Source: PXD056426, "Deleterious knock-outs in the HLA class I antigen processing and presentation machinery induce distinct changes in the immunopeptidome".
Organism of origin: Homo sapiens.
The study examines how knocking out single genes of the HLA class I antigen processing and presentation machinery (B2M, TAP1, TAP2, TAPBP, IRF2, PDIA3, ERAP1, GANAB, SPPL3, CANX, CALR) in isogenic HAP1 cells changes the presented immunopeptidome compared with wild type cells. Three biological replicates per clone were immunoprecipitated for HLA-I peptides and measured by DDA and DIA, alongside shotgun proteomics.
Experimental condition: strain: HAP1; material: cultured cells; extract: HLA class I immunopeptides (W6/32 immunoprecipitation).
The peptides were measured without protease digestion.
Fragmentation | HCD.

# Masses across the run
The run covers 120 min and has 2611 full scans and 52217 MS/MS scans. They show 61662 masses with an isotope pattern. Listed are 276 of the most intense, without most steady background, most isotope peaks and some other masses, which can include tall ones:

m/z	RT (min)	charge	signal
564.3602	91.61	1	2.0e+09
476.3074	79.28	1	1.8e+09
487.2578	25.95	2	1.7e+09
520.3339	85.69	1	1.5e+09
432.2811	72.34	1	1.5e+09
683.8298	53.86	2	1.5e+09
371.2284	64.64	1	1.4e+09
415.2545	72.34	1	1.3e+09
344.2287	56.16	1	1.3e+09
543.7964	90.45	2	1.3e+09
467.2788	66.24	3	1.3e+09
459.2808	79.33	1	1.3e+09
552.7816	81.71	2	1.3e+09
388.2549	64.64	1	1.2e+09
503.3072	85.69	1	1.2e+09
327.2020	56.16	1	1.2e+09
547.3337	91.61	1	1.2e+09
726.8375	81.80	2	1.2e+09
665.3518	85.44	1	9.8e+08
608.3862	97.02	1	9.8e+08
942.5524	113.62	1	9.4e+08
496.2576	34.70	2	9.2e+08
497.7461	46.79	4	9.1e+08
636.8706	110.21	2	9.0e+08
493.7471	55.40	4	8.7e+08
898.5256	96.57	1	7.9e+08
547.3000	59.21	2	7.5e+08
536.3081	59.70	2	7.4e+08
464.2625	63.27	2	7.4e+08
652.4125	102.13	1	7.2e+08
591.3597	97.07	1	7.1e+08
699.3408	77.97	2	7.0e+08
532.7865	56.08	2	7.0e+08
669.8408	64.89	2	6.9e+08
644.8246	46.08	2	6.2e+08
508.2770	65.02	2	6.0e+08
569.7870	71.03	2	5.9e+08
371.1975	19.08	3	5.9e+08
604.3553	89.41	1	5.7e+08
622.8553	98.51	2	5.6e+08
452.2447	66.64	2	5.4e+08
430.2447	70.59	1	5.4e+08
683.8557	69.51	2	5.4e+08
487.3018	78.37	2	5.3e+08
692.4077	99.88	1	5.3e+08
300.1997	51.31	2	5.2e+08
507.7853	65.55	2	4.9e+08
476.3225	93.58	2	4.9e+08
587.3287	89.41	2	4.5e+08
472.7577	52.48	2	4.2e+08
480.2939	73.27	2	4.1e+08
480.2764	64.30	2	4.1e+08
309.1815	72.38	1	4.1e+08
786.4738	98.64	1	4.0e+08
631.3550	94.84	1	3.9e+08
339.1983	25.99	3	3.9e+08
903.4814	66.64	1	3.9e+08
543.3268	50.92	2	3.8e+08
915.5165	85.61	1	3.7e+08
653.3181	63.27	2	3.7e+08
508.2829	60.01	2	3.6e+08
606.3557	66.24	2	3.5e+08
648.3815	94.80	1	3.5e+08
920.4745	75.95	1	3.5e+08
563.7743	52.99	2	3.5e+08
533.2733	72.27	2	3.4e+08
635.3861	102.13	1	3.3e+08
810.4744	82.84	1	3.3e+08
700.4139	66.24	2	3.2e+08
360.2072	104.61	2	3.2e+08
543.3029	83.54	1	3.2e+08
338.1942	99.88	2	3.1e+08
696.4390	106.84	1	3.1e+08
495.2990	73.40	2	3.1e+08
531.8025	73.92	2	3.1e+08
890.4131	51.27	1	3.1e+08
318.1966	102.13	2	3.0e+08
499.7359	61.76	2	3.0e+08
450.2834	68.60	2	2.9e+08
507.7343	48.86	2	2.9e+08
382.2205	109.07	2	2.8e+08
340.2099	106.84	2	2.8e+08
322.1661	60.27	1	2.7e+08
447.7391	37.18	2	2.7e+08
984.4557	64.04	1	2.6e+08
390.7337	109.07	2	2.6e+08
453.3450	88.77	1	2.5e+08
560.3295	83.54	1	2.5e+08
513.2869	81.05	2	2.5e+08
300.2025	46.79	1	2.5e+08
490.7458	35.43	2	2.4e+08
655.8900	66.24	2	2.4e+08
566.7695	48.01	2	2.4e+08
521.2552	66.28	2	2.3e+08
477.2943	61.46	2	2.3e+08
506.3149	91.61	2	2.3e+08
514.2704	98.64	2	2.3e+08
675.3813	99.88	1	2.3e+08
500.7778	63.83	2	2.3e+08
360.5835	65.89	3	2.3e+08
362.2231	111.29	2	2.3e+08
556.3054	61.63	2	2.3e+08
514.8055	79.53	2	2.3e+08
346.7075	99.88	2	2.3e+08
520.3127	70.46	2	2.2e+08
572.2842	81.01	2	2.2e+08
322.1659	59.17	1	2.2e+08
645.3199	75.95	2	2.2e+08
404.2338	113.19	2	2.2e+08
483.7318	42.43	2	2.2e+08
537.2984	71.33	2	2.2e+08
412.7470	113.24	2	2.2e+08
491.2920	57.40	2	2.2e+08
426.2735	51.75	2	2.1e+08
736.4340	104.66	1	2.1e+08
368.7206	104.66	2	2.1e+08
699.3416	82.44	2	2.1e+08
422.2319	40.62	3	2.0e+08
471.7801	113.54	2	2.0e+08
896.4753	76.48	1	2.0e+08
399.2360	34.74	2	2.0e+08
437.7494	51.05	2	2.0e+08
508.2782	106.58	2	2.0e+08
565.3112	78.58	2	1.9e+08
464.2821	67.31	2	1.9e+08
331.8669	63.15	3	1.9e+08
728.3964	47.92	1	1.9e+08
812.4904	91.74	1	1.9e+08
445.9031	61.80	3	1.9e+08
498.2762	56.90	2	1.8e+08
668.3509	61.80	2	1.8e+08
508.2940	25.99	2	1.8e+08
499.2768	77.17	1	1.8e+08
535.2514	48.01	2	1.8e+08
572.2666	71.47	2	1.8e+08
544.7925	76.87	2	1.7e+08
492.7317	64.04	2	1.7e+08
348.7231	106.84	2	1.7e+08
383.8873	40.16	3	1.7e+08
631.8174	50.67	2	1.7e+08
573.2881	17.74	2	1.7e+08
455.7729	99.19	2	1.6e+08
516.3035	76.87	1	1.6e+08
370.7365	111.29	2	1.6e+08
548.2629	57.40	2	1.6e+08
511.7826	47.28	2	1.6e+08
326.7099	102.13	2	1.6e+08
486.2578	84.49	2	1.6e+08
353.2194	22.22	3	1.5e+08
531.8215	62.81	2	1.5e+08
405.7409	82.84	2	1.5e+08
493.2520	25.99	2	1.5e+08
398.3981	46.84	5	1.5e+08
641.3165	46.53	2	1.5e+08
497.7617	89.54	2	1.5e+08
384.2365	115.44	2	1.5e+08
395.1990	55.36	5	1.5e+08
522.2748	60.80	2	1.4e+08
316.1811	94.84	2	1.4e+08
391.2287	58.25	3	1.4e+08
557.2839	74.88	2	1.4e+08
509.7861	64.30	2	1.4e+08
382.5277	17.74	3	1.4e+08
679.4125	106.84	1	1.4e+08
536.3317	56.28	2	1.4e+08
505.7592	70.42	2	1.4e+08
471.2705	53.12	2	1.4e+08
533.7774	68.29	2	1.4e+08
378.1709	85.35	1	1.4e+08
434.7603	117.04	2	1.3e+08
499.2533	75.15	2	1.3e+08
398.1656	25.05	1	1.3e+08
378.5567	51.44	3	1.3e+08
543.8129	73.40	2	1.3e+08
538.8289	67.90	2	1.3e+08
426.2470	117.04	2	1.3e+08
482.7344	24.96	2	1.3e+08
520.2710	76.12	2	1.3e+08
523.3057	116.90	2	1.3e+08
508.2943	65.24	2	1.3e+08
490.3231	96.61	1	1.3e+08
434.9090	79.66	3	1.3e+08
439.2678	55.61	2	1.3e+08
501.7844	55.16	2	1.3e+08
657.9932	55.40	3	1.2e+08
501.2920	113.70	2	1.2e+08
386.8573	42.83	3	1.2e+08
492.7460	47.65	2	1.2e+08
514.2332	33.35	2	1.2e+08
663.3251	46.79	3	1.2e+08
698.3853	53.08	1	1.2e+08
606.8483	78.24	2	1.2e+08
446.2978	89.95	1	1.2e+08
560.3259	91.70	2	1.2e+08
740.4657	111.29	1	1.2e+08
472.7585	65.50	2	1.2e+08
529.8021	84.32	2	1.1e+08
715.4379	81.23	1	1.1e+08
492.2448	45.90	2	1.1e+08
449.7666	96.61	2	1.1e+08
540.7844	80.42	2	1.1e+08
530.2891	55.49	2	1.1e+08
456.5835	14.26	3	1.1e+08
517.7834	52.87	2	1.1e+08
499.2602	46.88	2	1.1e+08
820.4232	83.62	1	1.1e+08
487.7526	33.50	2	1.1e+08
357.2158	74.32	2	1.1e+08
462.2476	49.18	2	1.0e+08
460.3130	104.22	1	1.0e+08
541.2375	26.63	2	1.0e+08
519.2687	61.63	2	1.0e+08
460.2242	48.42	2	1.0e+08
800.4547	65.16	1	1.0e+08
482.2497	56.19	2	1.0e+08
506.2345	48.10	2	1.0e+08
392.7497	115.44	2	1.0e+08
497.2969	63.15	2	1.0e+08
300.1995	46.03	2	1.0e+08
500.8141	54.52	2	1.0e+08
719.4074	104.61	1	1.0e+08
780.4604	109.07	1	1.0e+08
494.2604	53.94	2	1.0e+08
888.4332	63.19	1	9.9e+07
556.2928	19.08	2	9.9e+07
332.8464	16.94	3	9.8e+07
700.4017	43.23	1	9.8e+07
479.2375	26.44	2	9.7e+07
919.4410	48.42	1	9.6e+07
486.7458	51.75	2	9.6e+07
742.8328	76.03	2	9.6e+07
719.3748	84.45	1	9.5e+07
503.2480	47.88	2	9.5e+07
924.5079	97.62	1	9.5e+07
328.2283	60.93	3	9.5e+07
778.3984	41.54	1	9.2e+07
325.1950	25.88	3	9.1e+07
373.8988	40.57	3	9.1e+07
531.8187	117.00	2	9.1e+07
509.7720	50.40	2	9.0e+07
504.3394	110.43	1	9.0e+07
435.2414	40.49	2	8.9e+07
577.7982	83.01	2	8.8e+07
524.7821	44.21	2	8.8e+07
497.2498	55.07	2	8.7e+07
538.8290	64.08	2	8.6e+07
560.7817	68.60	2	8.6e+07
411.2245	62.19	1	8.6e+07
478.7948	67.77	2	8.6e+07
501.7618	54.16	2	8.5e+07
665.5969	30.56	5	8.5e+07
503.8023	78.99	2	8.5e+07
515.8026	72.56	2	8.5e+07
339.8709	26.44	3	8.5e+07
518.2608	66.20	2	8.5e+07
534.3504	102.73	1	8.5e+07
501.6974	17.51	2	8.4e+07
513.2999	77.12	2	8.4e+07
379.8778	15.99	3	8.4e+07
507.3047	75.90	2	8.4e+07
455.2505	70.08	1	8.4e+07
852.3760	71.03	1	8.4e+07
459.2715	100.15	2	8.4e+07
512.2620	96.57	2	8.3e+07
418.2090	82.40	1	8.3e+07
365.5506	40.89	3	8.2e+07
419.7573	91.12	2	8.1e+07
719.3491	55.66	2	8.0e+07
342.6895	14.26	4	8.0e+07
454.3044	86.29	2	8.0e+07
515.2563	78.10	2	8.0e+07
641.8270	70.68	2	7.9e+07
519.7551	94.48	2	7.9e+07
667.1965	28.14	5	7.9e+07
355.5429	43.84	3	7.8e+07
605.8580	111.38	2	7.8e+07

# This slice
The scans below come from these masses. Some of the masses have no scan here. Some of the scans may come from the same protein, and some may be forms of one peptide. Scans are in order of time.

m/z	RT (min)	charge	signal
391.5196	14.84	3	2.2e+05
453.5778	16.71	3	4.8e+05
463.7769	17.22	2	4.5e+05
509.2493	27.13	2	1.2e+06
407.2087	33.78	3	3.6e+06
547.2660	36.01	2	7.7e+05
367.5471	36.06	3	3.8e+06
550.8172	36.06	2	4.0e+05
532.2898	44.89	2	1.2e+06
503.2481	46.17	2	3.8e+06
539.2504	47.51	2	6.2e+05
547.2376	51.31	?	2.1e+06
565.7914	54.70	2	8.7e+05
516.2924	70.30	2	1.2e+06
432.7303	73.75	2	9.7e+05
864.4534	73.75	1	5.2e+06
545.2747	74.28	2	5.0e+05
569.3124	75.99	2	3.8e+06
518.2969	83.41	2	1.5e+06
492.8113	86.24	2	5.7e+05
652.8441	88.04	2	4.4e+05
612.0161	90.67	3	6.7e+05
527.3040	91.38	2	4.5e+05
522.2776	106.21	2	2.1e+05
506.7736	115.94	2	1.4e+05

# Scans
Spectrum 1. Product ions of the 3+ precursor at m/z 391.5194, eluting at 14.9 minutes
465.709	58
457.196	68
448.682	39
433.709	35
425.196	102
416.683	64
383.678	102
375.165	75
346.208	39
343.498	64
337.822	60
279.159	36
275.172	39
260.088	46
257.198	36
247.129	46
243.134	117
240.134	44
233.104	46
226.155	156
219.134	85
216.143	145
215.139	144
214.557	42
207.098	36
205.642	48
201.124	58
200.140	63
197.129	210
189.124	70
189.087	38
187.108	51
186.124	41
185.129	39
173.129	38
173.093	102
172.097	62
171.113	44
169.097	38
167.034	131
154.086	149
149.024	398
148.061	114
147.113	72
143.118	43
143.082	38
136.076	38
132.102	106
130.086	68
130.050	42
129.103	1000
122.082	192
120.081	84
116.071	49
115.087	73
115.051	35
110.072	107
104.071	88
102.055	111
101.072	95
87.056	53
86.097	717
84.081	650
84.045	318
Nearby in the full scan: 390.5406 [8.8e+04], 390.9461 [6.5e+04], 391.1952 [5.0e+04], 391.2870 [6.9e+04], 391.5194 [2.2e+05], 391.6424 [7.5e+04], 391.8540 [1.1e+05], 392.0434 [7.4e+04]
Hits:
1. KEHEQNM[+15.9949]QL 90%
Source protein: Kinesin-like protein KIF7 (KIF7, Q2M1P5)
Annotation: 132.10 = y1, 383.68 = b6(2+), 457.20 = b7(2+), 243.13 = y2-17, 240.13 = b2-18, 375.17 = b6-17(2+), 448.68 = b7-17(2+), 84.05 = Imm-E-18, 84.08 = Imm-K-17, 86.10 = Imm-L/I, 87.06 = Imm-N, 101.07 = Imm-Q, 102.06 = Imm-E, 110.07 = Imm-H

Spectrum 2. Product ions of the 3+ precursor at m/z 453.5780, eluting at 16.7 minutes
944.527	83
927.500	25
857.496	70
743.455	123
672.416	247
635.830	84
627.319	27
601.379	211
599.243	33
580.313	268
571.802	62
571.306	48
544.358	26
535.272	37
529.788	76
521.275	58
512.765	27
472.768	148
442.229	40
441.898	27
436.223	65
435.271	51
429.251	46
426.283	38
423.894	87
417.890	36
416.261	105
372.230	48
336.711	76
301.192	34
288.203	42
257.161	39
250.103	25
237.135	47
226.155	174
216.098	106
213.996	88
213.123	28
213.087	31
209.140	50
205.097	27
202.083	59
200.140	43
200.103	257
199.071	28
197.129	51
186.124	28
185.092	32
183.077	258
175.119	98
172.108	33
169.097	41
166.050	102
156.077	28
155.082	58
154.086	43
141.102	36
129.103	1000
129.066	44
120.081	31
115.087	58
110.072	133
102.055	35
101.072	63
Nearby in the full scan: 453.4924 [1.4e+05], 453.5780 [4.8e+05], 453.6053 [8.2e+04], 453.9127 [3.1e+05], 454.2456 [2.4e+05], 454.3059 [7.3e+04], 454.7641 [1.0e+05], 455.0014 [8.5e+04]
Hits:
1. AQTNSNAAGKQLR 99%
Source protein: SERPINE1 mRNA-binding protein 1 (SERBP1, Q8NC51)
Annotation: 175.12 = y1, 288.20 = y2, 416.26 = y3, 544.36 = y4, 601.38 = y5, 301.19 = y5(2+), 672.42 = y6, 336.71 = y6(2+), 743.46 = y7, 372.23 = y7(2+), 857.50 = y8, 429.25 = y8(2+), 944.53 = y9, 472.77 = y9(2+), 529.79 = y10(2+), 580.31 = y11(2+), 200.10 = b2, 927.50 = y9-17, 521.28 = y10-17(2+), 571.31 = y11-18(2+), 571.80 = y11-17(2+), 635.83 = y12-17(2+), 183.08 = b2-17, 599.24 = b6-17, 172.11 = a2, 129.07 = internal-AG, 186.12 = internal-GK, 202.08 = internal-NS, 216.10 = internal-TN, 257.16 = internal-KQ, 101.07 = Imm-Q

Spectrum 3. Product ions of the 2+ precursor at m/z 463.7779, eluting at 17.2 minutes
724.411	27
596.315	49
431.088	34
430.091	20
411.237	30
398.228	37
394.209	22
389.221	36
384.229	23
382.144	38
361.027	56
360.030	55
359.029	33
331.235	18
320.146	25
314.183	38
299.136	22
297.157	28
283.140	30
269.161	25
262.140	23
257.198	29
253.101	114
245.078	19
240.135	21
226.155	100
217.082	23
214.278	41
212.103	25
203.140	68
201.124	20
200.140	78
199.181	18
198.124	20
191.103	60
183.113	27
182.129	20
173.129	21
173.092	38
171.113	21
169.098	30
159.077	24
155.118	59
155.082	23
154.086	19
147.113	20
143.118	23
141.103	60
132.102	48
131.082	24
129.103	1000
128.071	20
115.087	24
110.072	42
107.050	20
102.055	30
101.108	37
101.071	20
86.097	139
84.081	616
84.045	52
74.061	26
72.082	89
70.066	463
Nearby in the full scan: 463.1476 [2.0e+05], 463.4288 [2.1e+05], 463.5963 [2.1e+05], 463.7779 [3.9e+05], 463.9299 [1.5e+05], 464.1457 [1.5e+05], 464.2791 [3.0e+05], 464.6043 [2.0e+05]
Hits:
1. KANPNAKAL 99%
Source protein: Ankyrin-3 (ANK3, Q12955)
Annotation: 132.10 = y1, 203.14 = y2, 331.24 = y3, 200.14 = b2, 314.18 = b3, 411.24 = b4, 596.32 = b6, 724.41 = b7, 398.23 = b8(2+), 182.13 = b2-18, 183.11 = b2-17, 297.16 = b3-17, 394.21 = b4-17, 389.22 = b8-18(2+), 101.11 = a1, 283.14 = internal-ANP, 70.07 = Imm-P, 84.08 = Imm-K-17, 86.10 = Imm-L/I

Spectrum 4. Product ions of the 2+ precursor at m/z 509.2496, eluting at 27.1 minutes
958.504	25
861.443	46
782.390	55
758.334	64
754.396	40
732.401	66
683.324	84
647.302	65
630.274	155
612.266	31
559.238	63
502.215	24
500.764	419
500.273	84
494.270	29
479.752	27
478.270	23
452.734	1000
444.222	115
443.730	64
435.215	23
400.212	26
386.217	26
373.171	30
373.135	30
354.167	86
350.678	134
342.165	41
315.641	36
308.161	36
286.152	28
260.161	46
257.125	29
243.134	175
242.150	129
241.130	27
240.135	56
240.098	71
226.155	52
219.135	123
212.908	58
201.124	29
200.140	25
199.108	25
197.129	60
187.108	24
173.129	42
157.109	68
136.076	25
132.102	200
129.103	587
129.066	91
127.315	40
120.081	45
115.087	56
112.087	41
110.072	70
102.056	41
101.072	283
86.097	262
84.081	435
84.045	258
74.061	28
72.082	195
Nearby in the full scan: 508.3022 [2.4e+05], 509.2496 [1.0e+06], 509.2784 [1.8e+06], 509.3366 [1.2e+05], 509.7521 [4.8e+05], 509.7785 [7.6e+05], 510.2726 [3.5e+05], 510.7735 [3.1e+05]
Hits:
1. KEDEGAQQL 99%
Source protein: Kinesin-like protein KIF7 (KIF7, Q2M1P5)
Annotation: 132.10 = y1, 260.16 = y2, 373.17 = b3, 502.22 = b4, 559.24 = b5, 630.27 = b6, 315.64 = b6(2+), 758.33 = b7, 242.15 = y2-18, 243.13 = y2-17, 240.14 = b2-18, 612.27 = b6-18, 84.05 = Imm-E-18, 84.08 = Imm-K-17, 86.10 = Imm-L/I, 101.07 = Imm-Q, 102.06 = Imm-E

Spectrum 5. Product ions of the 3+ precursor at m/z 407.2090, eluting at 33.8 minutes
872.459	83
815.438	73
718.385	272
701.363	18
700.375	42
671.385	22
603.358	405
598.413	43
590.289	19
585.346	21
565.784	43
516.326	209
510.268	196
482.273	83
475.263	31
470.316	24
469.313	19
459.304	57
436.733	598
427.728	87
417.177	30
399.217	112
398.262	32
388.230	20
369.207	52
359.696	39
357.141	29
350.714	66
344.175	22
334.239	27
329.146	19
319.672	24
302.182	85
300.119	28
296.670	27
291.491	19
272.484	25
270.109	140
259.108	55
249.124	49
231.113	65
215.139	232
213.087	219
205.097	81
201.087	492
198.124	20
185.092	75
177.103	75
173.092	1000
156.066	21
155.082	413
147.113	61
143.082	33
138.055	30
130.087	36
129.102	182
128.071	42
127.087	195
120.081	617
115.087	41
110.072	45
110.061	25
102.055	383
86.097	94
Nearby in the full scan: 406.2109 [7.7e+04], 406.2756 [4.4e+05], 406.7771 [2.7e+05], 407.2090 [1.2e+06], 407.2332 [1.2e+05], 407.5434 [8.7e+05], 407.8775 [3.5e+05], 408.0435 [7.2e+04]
Hits:
1. AEFGPDSGGRVK 99%
Source protein: YEATS domain-containing protein 4 (YEATS4, O95619)
Annotation: 147.11 = y1, 459.30 = y4, 516.33 = y5, 603.36 = y6, 302.18 = y6(2+), 718.39 = y7, 359.70 = y7(2+), 815.44 = y8, 872.46 = y9, 436.73 = y9(2+), 291.49 = y9(3+), 510.27 = y10(2+), 201.09 = b2, 129.10 = y1-18, 130.09 = y1-17, 585.35 = y6-18, 700.38 = y7-18, 701.36 = y7-17, 399.22 = y8-18(2+), 427.73 = y9-18(2+), 565.78 = y11-18(2+), 173.09 = a2, 127.09 = internal-GP-28, 155.08 = internal-GP, 177.10 = internal-FG-28, 185.09 = internal-PD-28, 205.10 = internal-FG, 213.09 = internal-PD, 270.11 = internal-GPD, 300.12 = internal-PDS, 357.14 = internal-GPDS, 417.18 = internal-FGPD, 102.06 = Imm-E, 120.08 = Imm-F

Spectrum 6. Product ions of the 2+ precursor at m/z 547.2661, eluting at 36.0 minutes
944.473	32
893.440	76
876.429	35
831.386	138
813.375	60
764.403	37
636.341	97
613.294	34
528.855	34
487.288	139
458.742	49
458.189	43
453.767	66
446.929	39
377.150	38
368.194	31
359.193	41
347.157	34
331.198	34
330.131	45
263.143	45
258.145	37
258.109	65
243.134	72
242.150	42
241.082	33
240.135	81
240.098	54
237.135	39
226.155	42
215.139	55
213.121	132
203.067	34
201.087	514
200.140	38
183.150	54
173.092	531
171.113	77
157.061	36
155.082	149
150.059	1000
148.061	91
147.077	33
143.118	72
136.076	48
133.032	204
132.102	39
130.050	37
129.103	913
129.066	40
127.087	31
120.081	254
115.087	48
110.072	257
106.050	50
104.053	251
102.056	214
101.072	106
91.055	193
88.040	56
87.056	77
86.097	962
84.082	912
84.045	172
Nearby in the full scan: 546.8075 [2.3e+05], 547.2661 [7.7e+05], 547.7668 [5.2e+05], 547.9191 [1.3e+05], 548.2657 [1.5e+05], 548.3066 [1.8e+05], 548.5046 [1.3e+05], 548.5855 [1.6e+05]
Hits:
1. AEEQKTSGIM 99%
Source protein: Cytochrome c oxidase assembly protein COX14 (COX14, Q96I36)
Annotation: 150.06 = y1, 263.14 = y2, 636.34 = y6, 764.40 = y7, 893.44 = y8, 201.09 = b2, 330.13 = b3, 458.19 = b4, 831.39 = b8, 944.47 = b9, 813.38 = b8-18, 173.09 = a2, 143.12 = internal-GI-28, 171.11 = internal-GI, 240.10 = internal-EQ-18, 240.14 = internal-SGI-18, 258.11 = internal-EQ, 258.15 = internal-SGI, 359.19 = internal-TSGI, 84.05 = Imm-E-18, 84.08 = Imm-K-17, 86.10 = Imm-L/I, 101.07 = Imm-Q, 102.06 = Imm-E, 104.05 = Imm-M

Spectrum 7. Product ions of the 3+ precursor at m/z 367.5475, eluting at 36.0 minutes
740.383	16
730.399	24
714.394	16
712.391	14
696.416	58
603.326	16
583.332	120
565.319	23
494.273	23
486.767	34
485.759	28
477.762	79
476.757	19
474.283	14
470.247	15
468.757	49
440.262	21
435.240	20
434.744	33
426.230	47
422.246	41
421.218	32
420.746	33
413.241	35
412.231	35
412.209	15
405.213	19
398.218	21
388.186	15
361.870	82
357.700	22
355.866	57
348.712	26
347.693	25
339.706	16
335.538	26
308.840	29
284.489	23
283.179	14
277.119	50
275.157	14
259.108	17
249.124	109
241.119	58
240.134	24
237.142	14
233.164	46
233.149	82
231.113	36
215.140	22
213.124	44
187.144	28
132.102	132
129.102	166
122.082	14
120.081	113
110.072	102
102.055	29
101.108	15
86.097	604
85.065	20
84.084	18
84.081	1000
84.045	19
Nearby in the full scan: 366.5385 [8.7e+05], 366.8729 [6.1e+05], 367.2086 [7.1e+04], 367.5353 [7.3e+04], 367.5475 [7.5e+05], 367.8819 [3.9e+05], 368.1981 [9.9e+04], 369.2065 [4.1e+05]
Hits:
1. KEFIGRHTL 99%
Source protein: Zinc finger protein 445 (ZNF445, P59923)
Annotation: 132.10 = y1, 233.15 = y2, 583.33 = y5, 696.42 = y6, 348.71 = y6(2+), 422.25 = y7(2+), 486.77 = y8(2+), 405.21 = b3, 434.74 = b7(2+), 215.14 = y2-18, 565.32 = y5-18, 339.71 = y6-18(2+), 413.24 = y7-18(2+), 477.76 = y8-18(2+), 240.13 = b2-18, 241.12 = b2-17, 388.19 = b3-17, 714.39 = b6-17, 357.70 = b6-17(2+), 426.23 = b7-17(2+), 476.76 = b8-17(2+), 101.11 = a1, 361.87 = parent-17(3+), 249.12 = internal-EF-28, 259.11 = internal-EF-18, 277.12 = internal-EF, 474.28 = internal-FIGR, 84.05 = Imm-E-18, 84.08 = Imm-K-17, 86.10 = Imm-L/I, 102.06 = Imm-E, 110.07 = Imm-H, 120.08 = Imm-F

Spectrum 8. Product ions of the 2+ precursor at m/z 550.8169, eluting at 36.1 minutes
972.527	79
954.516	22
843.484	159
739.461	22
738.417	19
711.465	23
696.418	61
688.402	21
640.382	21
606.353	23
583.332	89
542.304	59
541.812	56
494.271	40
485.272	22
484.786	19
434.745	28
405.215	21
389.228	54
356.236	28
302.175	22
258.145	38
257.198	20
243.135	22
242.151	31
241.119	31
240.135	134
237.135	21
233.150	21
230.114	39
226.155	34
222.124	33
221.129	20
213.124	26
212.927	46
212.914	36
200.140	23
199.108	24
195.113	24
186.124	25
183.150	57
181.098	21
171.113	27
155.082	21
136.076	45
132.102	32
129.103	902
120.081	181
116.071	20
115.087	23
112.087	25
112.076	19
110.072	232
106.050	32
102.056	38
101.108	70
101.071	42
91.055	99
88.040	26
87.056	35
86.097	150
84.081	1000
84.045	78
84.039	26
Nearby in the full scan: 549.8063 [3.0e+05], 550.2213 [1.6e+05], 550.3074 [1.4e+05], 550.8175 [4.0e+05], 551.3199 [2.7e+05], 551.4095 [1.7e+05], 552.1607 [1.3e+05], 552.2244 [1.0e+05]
The same neutral mass as scan 7, in a different charge state and at about the same time. Recurring here: scan 7's b3, b7(2+), y1, y2, y5 and y6.
Hits:
1. KEFIGRHTL 99%
Source protein: Zinc finger protein 445 (ZNF445, P59923)
Annotation: 132.10 = y1, 233.15 = y2, 583.33 = y5, 696.42 = y6, 843.48 = y7, 972.53 = y8, 258.15 = b2, 405.22 = b3, 434.75 = b7(2+), 485.27 = b8(2+), 954.52 = y8-18, 240.14 = b2-18, 241.12 = b2-17, 101.11 = a1, 541.81 = parent-18(2+), 542.30 = parent-17(2+), 84.05 = Imm-E-18, 84.08 = Imm-K-17, 86.10 = Imm-L/I, 102.06 = Imm-E, 110.07 = Imm-H, 112.09 = Imm-R-17, 120.08 = Imm-F

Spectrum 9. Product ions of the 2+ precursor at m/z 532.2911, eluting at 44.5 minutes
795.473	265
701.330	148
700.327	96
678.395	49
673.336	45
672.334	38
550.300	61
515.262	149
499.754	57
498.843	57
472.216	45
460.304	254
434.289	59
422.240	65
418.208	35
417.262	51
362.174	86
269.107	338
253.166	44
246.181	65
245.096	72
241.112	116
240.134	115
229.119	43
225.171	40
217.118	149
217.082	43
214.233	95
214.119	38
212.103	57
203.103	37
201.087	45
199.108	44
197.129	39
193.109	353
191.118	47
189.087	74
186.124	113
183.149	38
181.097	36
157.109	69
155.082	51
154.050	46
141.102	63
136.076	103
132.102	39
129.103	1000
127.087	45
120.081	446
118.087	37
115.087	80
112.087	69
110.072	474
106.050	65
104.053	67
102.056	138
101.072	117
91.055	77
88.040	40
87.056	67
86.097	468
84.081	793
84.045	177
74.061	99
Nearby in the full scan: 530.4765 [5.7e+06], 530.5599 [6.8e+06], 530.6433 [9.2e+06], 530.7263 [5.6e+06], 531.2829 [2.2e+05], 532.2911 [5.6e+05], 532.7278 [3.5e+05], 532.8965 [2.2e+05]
Hits:
1. HMPPNLQKV 75%
2. something unlisted 25%
Source protein: DNA replication complex GINS protein SLD5 (GINS4, Q9BRT9), if the peptide is right
Annotation: 118.09 = y1, 246.18 = y2, 795.47 = y7, 269.11 = b2, 672.33 = b6-18, 241.11 = a2, 422.24 = internal-PPNL, 550.30 = internal-PPNLQ, 678.40 = internal-PPNLQK, 84.05 = Imm-Q-17, 84.08 = Imm-K-17, 86.10 = Imm-L/I, 87.06 = Imm-N, 101.07 = Imm-Q, 104.05 = Imm-M, 110.07 = Imm-H

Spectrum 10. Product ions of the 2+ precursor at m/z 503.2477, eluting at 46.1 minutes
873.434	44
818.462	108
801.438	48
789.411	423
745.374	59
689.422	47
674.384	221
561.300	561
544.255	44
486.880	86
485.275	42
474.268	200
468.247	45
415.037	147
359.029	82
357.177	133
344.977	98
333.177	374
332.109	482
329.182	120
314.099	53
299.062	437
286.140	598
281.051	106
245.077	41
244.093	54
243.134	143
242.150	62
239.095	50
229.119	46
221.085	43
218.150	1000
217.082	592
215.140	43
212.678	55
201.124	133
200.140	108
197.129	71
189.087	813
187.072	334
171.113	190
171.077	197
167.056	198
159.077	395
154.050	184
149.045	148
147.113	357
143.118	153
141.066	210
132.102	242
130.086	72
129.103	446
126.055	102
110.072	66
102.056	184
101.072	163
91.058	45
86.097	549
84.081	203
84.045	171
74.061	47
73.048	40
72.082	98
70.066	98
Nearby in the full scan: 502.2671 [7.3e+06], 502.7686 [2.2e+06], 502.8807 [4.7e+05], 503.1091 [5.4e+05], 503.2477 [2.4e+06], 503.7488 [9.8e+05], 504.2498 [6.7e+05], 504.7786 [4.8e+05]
Hits:
1. SEDLSGREL 99%
Source protein: Dual specificity protein kinase TTK (TTK, P33981)
Annotation: 132.10 = y1, 474.27 = y4, 561.30 = y5, 674.38 = y6, 789.41 = y7, 217.08 = b2, 332.11 = b3, 243.13 = y2-18, 329.18 = y6-17(2+), 314.10 = b3-18, 189.09 = a2, 84.05 = Imm-E-18, 86.10 = Imm-L/I, 102.06 = Imm-E

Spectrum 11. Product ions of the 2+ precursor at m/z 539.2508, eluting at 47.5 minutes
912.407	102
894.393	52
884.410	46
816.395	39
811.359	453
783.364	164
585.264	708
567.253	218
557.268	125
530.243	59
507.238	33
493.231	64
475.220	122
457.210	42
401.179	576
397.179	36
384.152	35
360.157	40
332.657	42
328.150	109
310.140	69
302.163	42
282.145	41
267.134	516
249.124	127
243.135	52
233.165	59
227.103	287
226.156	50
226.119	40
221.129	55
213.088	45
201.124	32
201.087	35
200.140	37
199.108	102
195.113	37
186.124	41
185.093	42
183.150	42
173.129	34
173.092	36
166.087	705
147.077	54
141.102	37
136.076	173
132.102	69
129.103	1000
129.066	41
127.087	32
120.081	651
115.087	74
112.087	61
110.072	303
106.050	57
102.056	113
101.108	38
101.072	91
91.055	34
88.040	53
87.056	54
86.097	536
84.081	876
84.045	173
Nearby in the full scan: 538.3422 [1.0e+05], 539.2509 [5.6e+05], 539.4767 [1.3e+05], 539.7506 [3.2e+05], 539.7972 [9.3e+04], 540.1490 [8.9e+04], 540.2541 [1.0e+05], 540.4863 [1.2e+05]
Hits:
1. REDPSPETF 99%
Source protein: Zinc finger and SCAN domain-containing protein 25 (ZSCAN25, Q6NSZ9)
Annotation: 166.09 = y1, 267.13 = y2, 493.23 = y4, 401.18 = b3, 585.26 = b5, 811.36 = b7, 912.41 = b8, 249.12 = y2-18, 475.22 = y4-18, 384.15 = b3-17, 567.25 = b5-18, 332.66 = b6-18(2+), 397.18 = b7-18(2+), 894.39 = b8-18, 557.27 = a5, 783.36 = a7, 884.41 = a8, 530.24 = parent-18(2+), 185.09 = internal-PS, 199.11 = internal-PE-28, 213.09 = internal-DP, 227.10 = internal-PE, 282.15 = internal-PSP, 310.14 = internal-PET-18, 328.15 = internal-PET, 84.05 = Imm-E-18, 88.04 = Imm-D, 102.06 = Imm-E, 112.09 = Imm-R-17, 120.08 = Imm-F

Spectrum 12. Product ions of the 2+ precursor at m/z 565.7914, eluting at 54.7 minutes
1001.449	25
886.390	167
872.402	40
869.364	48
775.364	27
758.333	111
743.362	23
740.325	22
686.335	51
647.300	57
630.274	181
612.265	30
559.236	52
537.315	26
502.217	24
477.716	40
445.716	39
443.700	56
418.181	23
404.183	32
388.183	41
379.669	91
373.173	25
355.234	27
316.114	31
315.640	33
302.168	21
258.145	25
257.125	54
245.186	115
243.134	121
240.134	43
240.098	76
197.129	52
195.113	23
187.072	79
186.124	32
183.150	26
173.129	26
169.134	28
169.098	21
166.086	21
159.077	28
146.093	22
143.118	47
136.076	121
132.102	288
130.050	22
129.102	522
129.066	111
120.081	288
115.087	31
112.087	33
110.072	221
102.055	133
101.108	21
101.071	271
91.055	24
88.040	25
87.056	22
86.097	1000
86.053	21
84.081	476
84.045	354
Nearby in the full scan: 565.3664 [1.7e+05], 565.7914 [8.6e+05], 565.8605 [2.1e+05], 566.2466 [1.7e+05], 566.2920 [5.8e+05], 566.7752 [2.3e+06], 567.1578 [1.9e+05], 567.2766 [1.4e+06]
Compared with scan 4, this peptide measures about 113.08 Da heavier. Recurring here: that scan's b3, b4, b5, b6, b6(2+), b7 and y1.
Hits:
1. KEDEGAQQLL 99%
Source protein: Kinesin-like protein KIF7 (KIF7, Q2M1P5)
Annotation: 132.10 = y1, 245.19 = y2, 258.15 = b2, 373.17 = b3, 502.22 = b4, 559.24 = b5, 630.27 = b6, 315.64 = b6(2+), 758.33 = b7, 379.67 = b7(2+), 886.39 = b8, 443.70 = b8(2+), 355.23 = y3-18, 240.13 = b2-18, 612.27 = b6-18, 740.33 = b7-18, 869.36 = b8-17, 101.11 = a1, 257.13 = internal-GAQ, 84.05 = Imm-E-18, 84.08 = Imm-K-17, 86.10 = Imm-L/I, 88.04 = Imm-D, 101.07 = Imm-Q, 102.06 = Imm-E

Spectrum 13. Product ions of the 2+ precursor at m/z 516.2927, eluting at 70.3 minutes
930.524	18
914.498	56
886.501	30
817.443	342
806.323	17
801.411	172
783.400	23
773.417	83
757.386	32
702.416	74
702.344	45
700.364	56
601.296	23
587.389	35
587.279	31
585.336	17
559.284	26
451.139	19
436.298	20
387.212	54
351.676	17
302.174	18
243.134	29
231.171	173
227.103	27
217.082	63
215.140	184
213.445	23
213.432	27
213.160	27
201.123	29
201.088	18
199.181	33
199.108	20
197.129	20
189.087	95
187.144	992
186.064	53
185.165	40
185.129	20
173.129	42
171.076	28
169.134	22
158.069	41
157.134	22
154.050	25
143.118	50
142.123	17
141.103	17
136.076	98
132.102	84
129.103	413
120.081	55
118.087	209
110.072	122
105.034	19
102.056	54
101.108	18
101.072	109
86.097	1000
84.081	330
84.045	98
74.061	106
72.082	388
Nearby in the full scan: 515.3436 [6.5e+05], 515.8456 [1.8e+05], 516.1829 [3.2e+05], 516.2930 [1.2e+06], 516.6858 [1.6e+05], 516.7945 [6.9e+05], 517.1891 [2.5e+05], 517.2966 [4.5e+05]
Hits:
1. TLDDRTVLV 99%
Source protein: Mediator of RNA polymerase II transcription subunit 13-like (MED13L, Q71F56)
Annotation: 118.09 = y1, 231.17 = y2, 587.39 = y5, 702.42 = y6, 817.44 = y7, 930.52 = y8, 215.14 = b2, 601.30 = b5, 702.34 = b6, 351.68 = b6(2+), 801.41 = b7, 914.50 = b8, 213.16 = y2-18, 197.13 = b2-18, 783.40 = b7-18, 74.06 = a1, 187.14 = a2, 302.17 = a3, 773.42 = a7, 886.50 = a8, 173.13 = internal-TV-28, 201.12 = internal-TV, 72.08 = Imm-V, 86.10 = Imm-L/I

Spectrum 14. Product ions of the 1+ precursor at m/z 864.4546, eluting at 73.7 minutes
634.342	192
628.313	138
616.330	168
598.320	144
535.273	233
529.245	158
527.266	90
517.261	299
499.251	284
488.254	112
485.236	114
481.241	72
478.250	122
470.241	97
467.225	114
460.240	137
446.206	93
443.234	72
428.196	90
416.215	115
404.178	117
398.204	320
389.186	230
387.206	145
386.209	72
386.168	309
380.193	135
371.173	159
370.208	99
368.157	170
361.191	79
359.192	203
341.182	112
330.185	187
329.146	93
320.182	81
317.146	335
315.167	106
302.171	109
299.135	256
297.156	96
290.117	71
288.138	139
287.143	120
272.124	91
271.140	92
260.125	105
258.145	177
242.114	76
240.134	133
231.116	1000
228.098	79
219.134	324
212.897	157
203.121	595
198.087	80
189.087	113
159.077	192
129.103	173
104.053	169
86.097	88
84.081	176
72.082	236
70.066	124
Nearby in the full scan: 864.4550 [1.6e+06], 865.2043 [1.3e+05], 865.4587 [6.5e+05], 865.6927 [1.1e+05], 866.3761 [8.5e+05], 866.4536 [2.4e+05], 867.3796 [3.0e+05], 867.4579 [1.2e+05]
Hits:
1. MVVGTGTSL 99%
Source protein: Dolichyl-diphosphooligosaccharide--protein glycosyltransferase subunit KCP2 (KRTCAP2, Q8N6L1)
Annotation: 219.13 = y2, 320.18 = y3, 478.25 = y5, 535.27 = y6, 634.34 = y7, 231.12 = b2, 330.19 = b3, 387.21 = b4, 488.25 = b5, 302.17 = y3-18, 359.19 = y4-18, 460.24 = y5-18, 517.26 = y6-18, 616.33 = y7-18, 470.24 = b5-18, 527.27 = b6-18, 628.31 = b7-18, 203.12 = a2, 159.08 = internal-GT, 189.09 = internal-TS, 240.13 = internal-VGT-18, 242.11 = internal-TGT-18, 258.15 = internal-VGT, 260.13 = internal-TGT, 315.17 = internal-VGTG, 317.15 = internal-GTGT, 72.08 = Imm-V, 86.10 = Imm-L/I, 104.05 = Imm-M

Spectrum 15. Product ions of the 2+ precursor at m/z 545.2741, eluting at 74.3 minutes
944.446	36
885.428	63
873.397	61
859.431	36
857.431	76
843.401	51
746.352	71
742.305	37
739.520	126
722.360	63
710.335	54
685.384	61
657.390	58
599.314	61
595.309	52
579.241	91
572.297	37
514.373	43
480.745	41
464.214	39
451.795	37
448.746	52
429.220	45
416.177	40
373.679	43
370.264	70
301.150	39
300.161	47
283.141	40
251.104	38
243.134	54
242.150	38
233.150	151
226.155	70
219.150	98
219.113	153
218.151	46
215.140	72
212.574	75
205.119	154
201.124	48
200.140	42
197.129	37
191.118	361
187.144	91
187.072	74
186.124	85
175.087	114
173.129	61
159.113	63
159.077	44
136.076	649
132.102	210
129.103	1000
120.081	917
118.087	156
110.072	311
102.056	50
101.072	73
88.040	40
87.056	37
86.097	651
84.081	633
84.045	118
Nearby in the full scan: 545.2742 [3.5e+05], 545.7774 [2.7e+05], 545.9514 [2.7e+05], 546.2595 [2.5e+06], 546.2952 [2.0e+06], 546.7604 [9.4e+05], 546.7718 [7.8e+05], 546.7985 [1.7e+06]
Hits:
1. FVDRGFYSV 95%
Source protein: Serine/threonine-protein phosphatase 4 catalytic subunit (PPP4C, P60510)
Annotation: 118.09 = y1, 205.12 = y2, 843.40 = y7, 722.36 = b6, 885.43 = b7, 219.15 = a2, 857.43 = a7, 88.04 = Imm-D, 120.08 = Imm-F, 136.08 = Imm-Y

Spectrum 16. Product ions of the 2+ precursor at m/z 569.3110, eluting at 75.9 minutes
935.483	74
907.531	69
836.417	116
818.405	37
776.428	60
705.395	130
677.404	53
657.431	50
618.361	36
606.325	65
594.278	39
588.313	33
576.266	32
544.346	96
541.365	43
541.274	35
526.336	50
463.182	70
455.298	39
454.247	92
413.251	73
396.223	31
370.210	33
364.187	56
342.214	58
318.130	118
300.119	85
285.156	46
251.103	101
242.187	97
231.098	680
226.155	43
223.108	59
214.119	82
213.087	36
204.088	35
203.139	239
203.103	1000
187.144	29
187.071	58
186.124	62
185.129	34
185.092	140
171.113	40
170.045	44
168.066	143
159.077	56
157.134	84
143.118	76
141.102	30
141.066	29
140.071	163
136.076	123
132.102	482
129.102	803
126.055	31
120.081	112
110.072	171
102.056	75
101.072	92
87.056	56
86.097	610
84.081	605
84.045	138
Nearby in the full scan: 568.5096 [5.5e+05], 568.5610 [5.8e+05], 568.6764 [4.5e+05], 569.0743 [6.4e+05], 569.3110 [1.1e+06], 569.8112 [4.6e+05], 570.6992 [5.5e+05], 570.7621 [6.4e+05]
Hits:
1. TESYLKNVAL 99%
Source protein: DNA replication complex GINS protein SLD5 (GINS4, Q9BRT9)
Annotation: 132.10 = y1, 203.14 = y2, 544.35 = y5, 657.43 = y6, 907.53 = y8, 231.10 = b2, 318.13 = b3, 594.28 = b5, 836.42 = b7, 935.48 = b8, 185.13 = y2-18, 213.09 = b2-18, 300.12 = b3-18, 463.18 = b4-18, 576.27 = b5-18, 818.41 = b7-18, 203.10 = a2, 143.12 = internal-VA-28, 171.11 = internal-VA, 186.12 = internal-NV-28, 214.12 = internal-NV, 223.11 = internal-SY-28, 242.19 = internal-LK, 251.10 = internal-SY, 285.16 = internal-NVA, 342.21 = internal-KNV, 364.19 = internal-SYL, 413.25 = internal-KNVA, 455.30 = internal-LKNV, 84.05 = Imm-E-18, 84.08 = Imm-K-17, 86.10 = Imm-L/I, 87.06 = Imm-N, 102.06 = Imm-E, 136.08 = Imm-Y

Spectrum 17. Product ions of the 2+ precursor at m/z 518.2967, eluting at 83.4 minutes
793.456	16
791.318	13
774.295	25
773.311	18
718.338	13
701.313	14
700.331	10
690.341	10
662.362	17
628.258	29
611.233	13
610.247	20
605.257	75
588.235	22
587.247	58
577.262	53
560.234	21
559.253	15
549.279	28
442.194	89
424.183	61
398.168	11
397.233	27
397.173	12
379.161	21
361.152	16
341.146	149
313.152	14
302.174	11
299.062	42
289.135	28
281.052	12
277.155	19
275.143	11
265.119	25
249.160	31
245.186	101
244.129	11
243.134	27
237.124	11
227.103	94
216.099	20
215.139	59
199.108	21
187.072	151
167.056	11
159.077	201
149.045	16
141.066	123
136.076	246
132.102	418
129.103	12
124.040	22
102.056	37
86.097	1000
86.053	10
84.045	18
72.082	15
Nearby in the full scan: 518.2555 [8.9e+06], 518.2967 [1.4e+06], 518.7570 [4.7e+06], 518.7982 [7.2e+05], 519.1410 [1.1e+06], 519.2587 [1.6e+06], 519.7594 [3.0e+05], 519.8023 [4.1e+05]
Hits:
1. IEPSINHIL 30%
2. TNPTYTLII 15%
3. something unlisted 55%
The fragments do not clearly separate these candidates.
Source protein: Mitotic checkpoint serine/threonine-protein kinase BUB1 beta (BUB1B, O60566), if the peptide is right
Annotation under the best match: 132.10 = y1, 245.19 = y2, 793.46 = y7, 397.23 = y7(2+), 243.13 = b2, 215.14 = a2, 199.11 = internal-EP-28, 227.10 = internal-EP, 549.28 = internal-PSINH, 662.36 = internal-PSINHI, 84.05 = Imm-E-18, 86.10 = Imm-L/I, 102.06 = Imm-E

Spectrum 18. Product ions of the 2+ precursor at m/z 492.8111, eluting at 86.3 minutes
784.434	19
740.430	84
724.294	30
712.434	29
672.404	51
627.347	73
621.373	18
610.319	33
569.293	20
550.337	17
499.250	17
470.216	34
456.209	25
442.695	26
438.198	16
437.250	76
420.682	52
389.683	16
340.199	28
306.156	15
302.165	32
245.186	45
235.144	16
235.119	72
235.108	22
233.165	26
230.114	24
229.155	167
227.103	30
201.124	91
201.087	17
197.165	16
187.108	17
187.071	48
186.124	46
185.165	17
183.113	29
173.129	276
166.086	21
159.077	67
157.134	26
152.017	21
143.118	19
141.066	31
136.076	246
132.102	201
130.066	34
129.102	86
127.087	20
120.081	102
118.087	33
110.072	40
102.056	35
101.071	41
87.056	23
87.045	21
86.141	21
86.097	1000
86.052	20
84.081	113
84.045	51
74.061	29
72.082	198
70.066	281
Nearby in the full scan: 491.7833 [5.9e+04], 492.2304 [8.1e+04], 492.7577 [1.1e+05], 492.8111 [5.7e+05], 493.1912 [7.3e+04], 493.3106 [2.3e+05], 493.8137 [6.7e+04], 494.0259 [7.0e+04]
Hits:
1. TQLGNLLIL 40%
2. KLAEANLLL 20%
3. something unlisted 40%
The fragments do not clearly separate these candidates.
Annotation under the best match: 132.10 = y1, 245.19 = y2, 230.11 = b2, 627.35 = b6, 740.43 = b7, 610.32 = b6-17, 74.06 = a1, 712.43 = a7, 84.05 = Imm-Q-17, 86.10 = Imm-L/I, 87.06 = Imm-N, 101.07 = Imm-Q

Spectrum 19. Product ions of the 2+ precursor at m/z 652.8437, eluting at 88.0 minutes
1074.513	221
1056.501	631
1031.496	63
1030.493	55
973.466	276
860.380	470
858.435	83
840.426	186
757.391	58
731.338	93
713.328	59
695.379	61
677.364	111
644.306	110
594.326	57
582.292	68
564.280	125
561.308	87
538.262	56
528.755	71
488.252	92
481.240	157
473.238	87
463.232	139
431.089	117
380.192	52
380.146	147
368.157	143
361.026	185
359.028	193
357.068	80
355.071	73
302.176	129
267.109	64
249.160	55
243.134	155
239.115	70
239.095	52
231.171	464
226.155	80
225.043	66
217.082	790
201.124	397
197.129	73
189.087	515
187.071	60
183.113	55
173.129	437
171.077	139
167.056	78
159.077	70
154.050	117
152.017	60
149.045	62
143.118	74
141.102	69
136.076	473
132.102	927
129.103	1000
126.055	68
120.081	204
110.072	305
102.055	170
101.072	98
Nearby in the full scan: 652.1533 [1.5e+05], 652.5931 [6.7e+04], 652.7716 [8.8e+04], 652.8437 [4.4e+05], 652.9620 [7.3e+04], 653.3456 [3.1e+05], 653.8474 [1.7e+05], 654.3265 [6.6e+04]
Hits:
1. SEYITHEITVL 99%
Source protein: Mitotic checkpoint serine/threonine-protein kinase BUB1 beta (BUB1B, O60566)
Annotation: 132.10 = y1, 231.17 = y2, 217.08 = b2, 380.15 = b3, 731.34 = b6, 860.38 = b7, 973.47 = b8, 1074.51 = b9, 713.33 = b6-18, 1056.50 = b9-18, 528.76 = b9-18(2+), 189.09 = a2, 173.13 = internal-TV-28, 183.11 = internal-TV-18, 201.12 = internal-TV, 239.12 = internal-TH, 243.13 = internal-EI, 267.11 = internal-HE, 368.16 = internal-THE, 380.19 = internal-HEI, 481.24 = internal-ITHE, 102.06 = Imm-E, 110.07 = Imm-H, 136.08 = Imm-Y

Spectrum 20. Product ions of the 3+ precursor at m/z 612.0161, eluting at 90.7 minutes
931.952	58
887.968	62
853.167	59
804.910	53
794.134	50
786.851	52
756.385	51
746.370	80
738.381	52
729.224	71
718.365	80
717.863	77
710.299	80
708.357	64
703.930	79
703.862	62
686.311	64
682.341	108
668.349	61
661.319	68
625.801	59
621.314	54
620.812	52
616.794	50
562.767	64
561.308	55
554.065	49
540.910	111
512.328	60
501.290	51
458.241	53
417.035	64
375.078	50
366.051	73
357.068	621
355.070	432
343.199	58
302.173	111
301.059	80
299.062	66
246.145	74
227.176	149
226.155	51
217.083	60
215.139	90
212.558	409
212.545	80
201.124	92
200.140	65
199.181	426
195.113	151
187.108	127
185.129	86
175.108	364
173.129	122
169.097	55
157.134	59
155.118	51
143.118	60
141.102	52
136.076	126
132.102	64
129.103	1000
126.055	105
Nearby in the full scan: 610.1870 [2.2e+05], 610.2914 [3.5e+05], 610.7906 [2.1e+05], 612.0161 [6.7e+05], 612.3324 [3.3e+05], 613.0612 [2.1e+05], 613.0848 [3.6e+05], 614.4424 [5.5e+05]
Hits: no peptide assigned

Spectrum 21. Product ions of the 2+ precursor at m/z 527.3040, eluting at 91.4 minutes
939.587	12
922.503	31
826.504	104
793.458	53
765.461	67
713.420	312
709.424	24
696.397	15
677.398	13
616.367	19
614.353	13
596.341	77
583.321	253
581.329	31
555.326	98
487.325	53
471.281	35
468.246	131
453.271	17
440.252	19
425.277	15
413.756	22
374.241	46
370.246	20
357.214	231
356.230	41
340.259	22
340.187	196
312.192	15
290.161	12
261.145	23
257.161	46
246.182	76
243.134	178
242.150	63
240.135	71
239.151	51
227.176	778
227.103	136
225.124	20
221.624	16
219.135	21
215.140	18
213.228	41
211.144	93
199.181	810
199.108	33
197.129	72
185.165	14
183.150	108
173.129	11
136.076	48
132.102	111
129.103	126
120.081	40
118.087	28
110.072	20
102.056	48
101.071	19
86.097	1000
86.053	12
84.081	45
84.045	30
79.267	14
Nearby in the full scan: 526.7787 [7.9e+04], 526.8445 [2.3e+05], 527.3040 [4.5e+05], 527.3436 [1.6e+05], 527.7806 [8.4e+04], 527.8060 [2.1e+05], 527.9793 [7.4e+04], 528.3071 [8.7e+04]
Hits:
1. RESPIPIEI 45%
2. RPDLTIPEI 45%
3. something unlisted 10%
The fragments do not clearly separate these candidates.
Source protein: Roquin-1 (RC3H1, Q5TC82), if the peptide is right
Annotation under the best match: 132.10 = y1, 261.15 = y2, 471.28 = y4, 583.32 = b5, 793.46 = b7, 922.50 = b8, 243.13 = y2-18, 453.27 = y4-18, 555.33 = a5, 765.46 = a7, 340.19 = internal-PIE, 84.05 = Imm-E-18, 86.10 = Imm-L/I, 102.06 = Imm-E

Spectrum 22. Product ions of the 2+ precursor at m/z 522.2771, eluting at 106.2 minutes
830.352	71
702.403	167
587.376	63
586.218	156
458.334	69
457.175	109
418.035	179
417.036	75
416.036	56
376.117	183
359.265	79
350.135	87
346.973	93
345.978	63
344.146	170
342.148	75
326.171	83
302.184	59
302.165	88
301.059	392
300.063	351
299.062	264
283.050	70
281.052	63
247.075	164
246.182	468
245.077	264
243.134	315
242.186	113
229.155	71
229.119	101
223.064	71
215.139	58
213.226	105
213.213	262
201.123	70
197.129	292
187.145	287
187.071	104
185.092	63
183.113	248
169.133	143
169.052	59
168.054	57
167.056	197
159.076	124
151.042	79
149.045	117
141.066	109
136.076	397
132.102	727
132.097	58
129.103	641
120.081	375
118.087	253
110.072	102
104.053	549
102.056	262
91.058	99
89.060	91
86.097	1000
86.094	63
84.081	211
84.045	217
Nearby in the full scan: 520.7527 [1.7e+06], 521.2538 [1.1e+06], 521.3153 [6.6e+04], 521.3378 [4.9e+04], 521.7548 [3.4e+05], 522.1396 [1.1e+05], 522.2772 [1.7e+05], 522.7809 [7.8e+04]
Hits:
1. [-17.0265]-QVMDEVIKV 99%
Source protein: Mitochondrial calcium uniporter regulator 1 (MCUR1, Q96AQ8)
Annotation: 118.09 = y1, 246.18 = y2, 359.27 = y3, 458.33 = y4, 587.38 = y5, 702.40 = y6, 342.15 = b3, 457.18 = b4, 586.22 = b5, 229.16 = y2-17, 84.05 = a1, 183.11 = a2, 344.15 = internal-DEV, 376.12 = internal-MDE, 84.08 = Imm-K-17, 86.10 = Imm-L/I, 102.06 = Imm-E, 104.05 = Imm-M

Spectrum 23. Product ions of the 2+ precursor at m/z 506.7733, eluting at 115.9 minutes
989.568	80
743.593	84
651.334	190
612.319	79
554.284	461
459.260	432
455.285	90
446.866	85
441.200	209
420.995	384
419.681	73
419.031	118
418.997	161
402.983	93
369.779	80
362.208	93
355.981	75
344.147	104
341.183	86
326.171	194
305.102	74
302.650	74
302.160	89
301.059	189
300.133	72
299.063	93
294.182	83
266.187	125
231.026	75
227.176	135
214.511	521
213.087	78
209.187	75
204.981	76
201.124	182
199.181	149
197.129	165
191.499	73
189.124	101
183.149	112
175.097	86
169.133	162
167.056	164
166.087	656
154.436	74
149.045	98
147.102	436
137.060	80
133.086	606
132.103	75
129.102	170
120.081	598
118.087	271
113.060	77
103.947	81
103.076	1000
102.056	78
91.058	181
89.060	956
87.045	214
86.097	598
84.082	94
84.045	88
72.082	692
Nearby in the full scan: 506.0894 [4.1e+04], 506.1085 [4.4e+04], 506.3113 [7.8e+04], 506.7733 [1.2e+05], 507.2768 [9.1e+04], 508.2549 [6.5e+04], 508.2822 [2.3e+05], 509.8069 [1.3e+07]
Hits:
1. VEDPLPPVF 99%
Source protein: Mitogen-activated protein kinase 7 (MAPK7, Q13164)
Annotation: 166.09 = y1, 362.21 = y3, 459.26 = y4, 344.15 = b3, 441.20 = b4, 554.28 = b5, 651.33 = b6, 201.12 = a2, 294.18 = internal-PPV, 326.17 = internal-DPL, 72.08 = Imm-V, 84.05 = Imm-E-18, 86.10 = Imm-L/I, 102.06 = Imm-E, 120.08 = Imm-F

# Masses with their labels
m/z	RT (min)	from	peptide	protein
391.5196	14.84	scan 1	KEHEQNM[+15.9949]QL	KIF7
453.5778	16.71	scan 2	AQTNSNAAGKQLR	SERBP1
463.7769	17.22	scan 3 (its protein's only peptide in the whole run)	KANPNAKAL	ANK3 (rests on one peptide)
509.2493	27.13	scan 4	KEDEGAQQL	KIF7
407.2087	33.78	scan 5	AEFGPDSGGRVK	YEATS4
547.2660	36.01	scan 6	AEEQKTSGIM	COX14
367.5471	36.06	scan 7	KEFIGRHTL	ZNF445
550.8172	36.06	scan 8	KEFIGRHTL	ZNF445
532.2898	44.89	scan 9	HMPPNLQKV (uncertain)	GINS4, if the peptide is right
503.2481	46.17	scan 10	SEDLSGREL	TTK
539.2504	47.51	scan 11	REDPSPETF	ZSCAN25
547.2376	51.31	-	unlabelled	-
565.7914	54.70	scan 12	KEDEGAQQLL	KIF7
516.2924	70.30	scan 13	TLDDRTVLV	MED13L
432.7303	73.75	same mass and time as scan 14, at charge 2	MVVGTGTSL	KRTCAP2
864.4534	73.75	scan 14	MVVGTGTSL	KRTCAP2
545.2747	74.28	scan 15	FVDRGFYSV	PPP4C
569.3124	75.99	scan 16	TESYLKNVAL	GINS4
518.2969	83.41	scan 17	IEPSINHIL (only a guess)	BUB1B, if the peptide is right
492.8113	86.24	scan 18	TQLGNLLIL (only a guess)	-
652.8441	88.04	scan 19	SEYITHEITVL	BUB1B
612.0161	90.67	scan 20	unlabelled	-
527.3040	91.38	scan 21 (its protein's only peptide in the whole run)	RESPIPIEI (only a guess)	RC3H1, if the peptide is right (rests on one peptide)
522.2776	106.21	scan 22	[-17.0265]-QVMDEVIKV	MCUR1
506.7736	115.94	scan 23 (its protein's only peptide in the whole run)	VEDPLPPVF	MAPK7 (rests on one peptide)

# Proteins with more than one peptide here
- Scans 1, 4 and 12: 3 peptides of Kinesin-like protein KIF7 (KIF7, Q2M1P5). These scans cover residues 481-490 and 1158-1166 of its 1343 residues.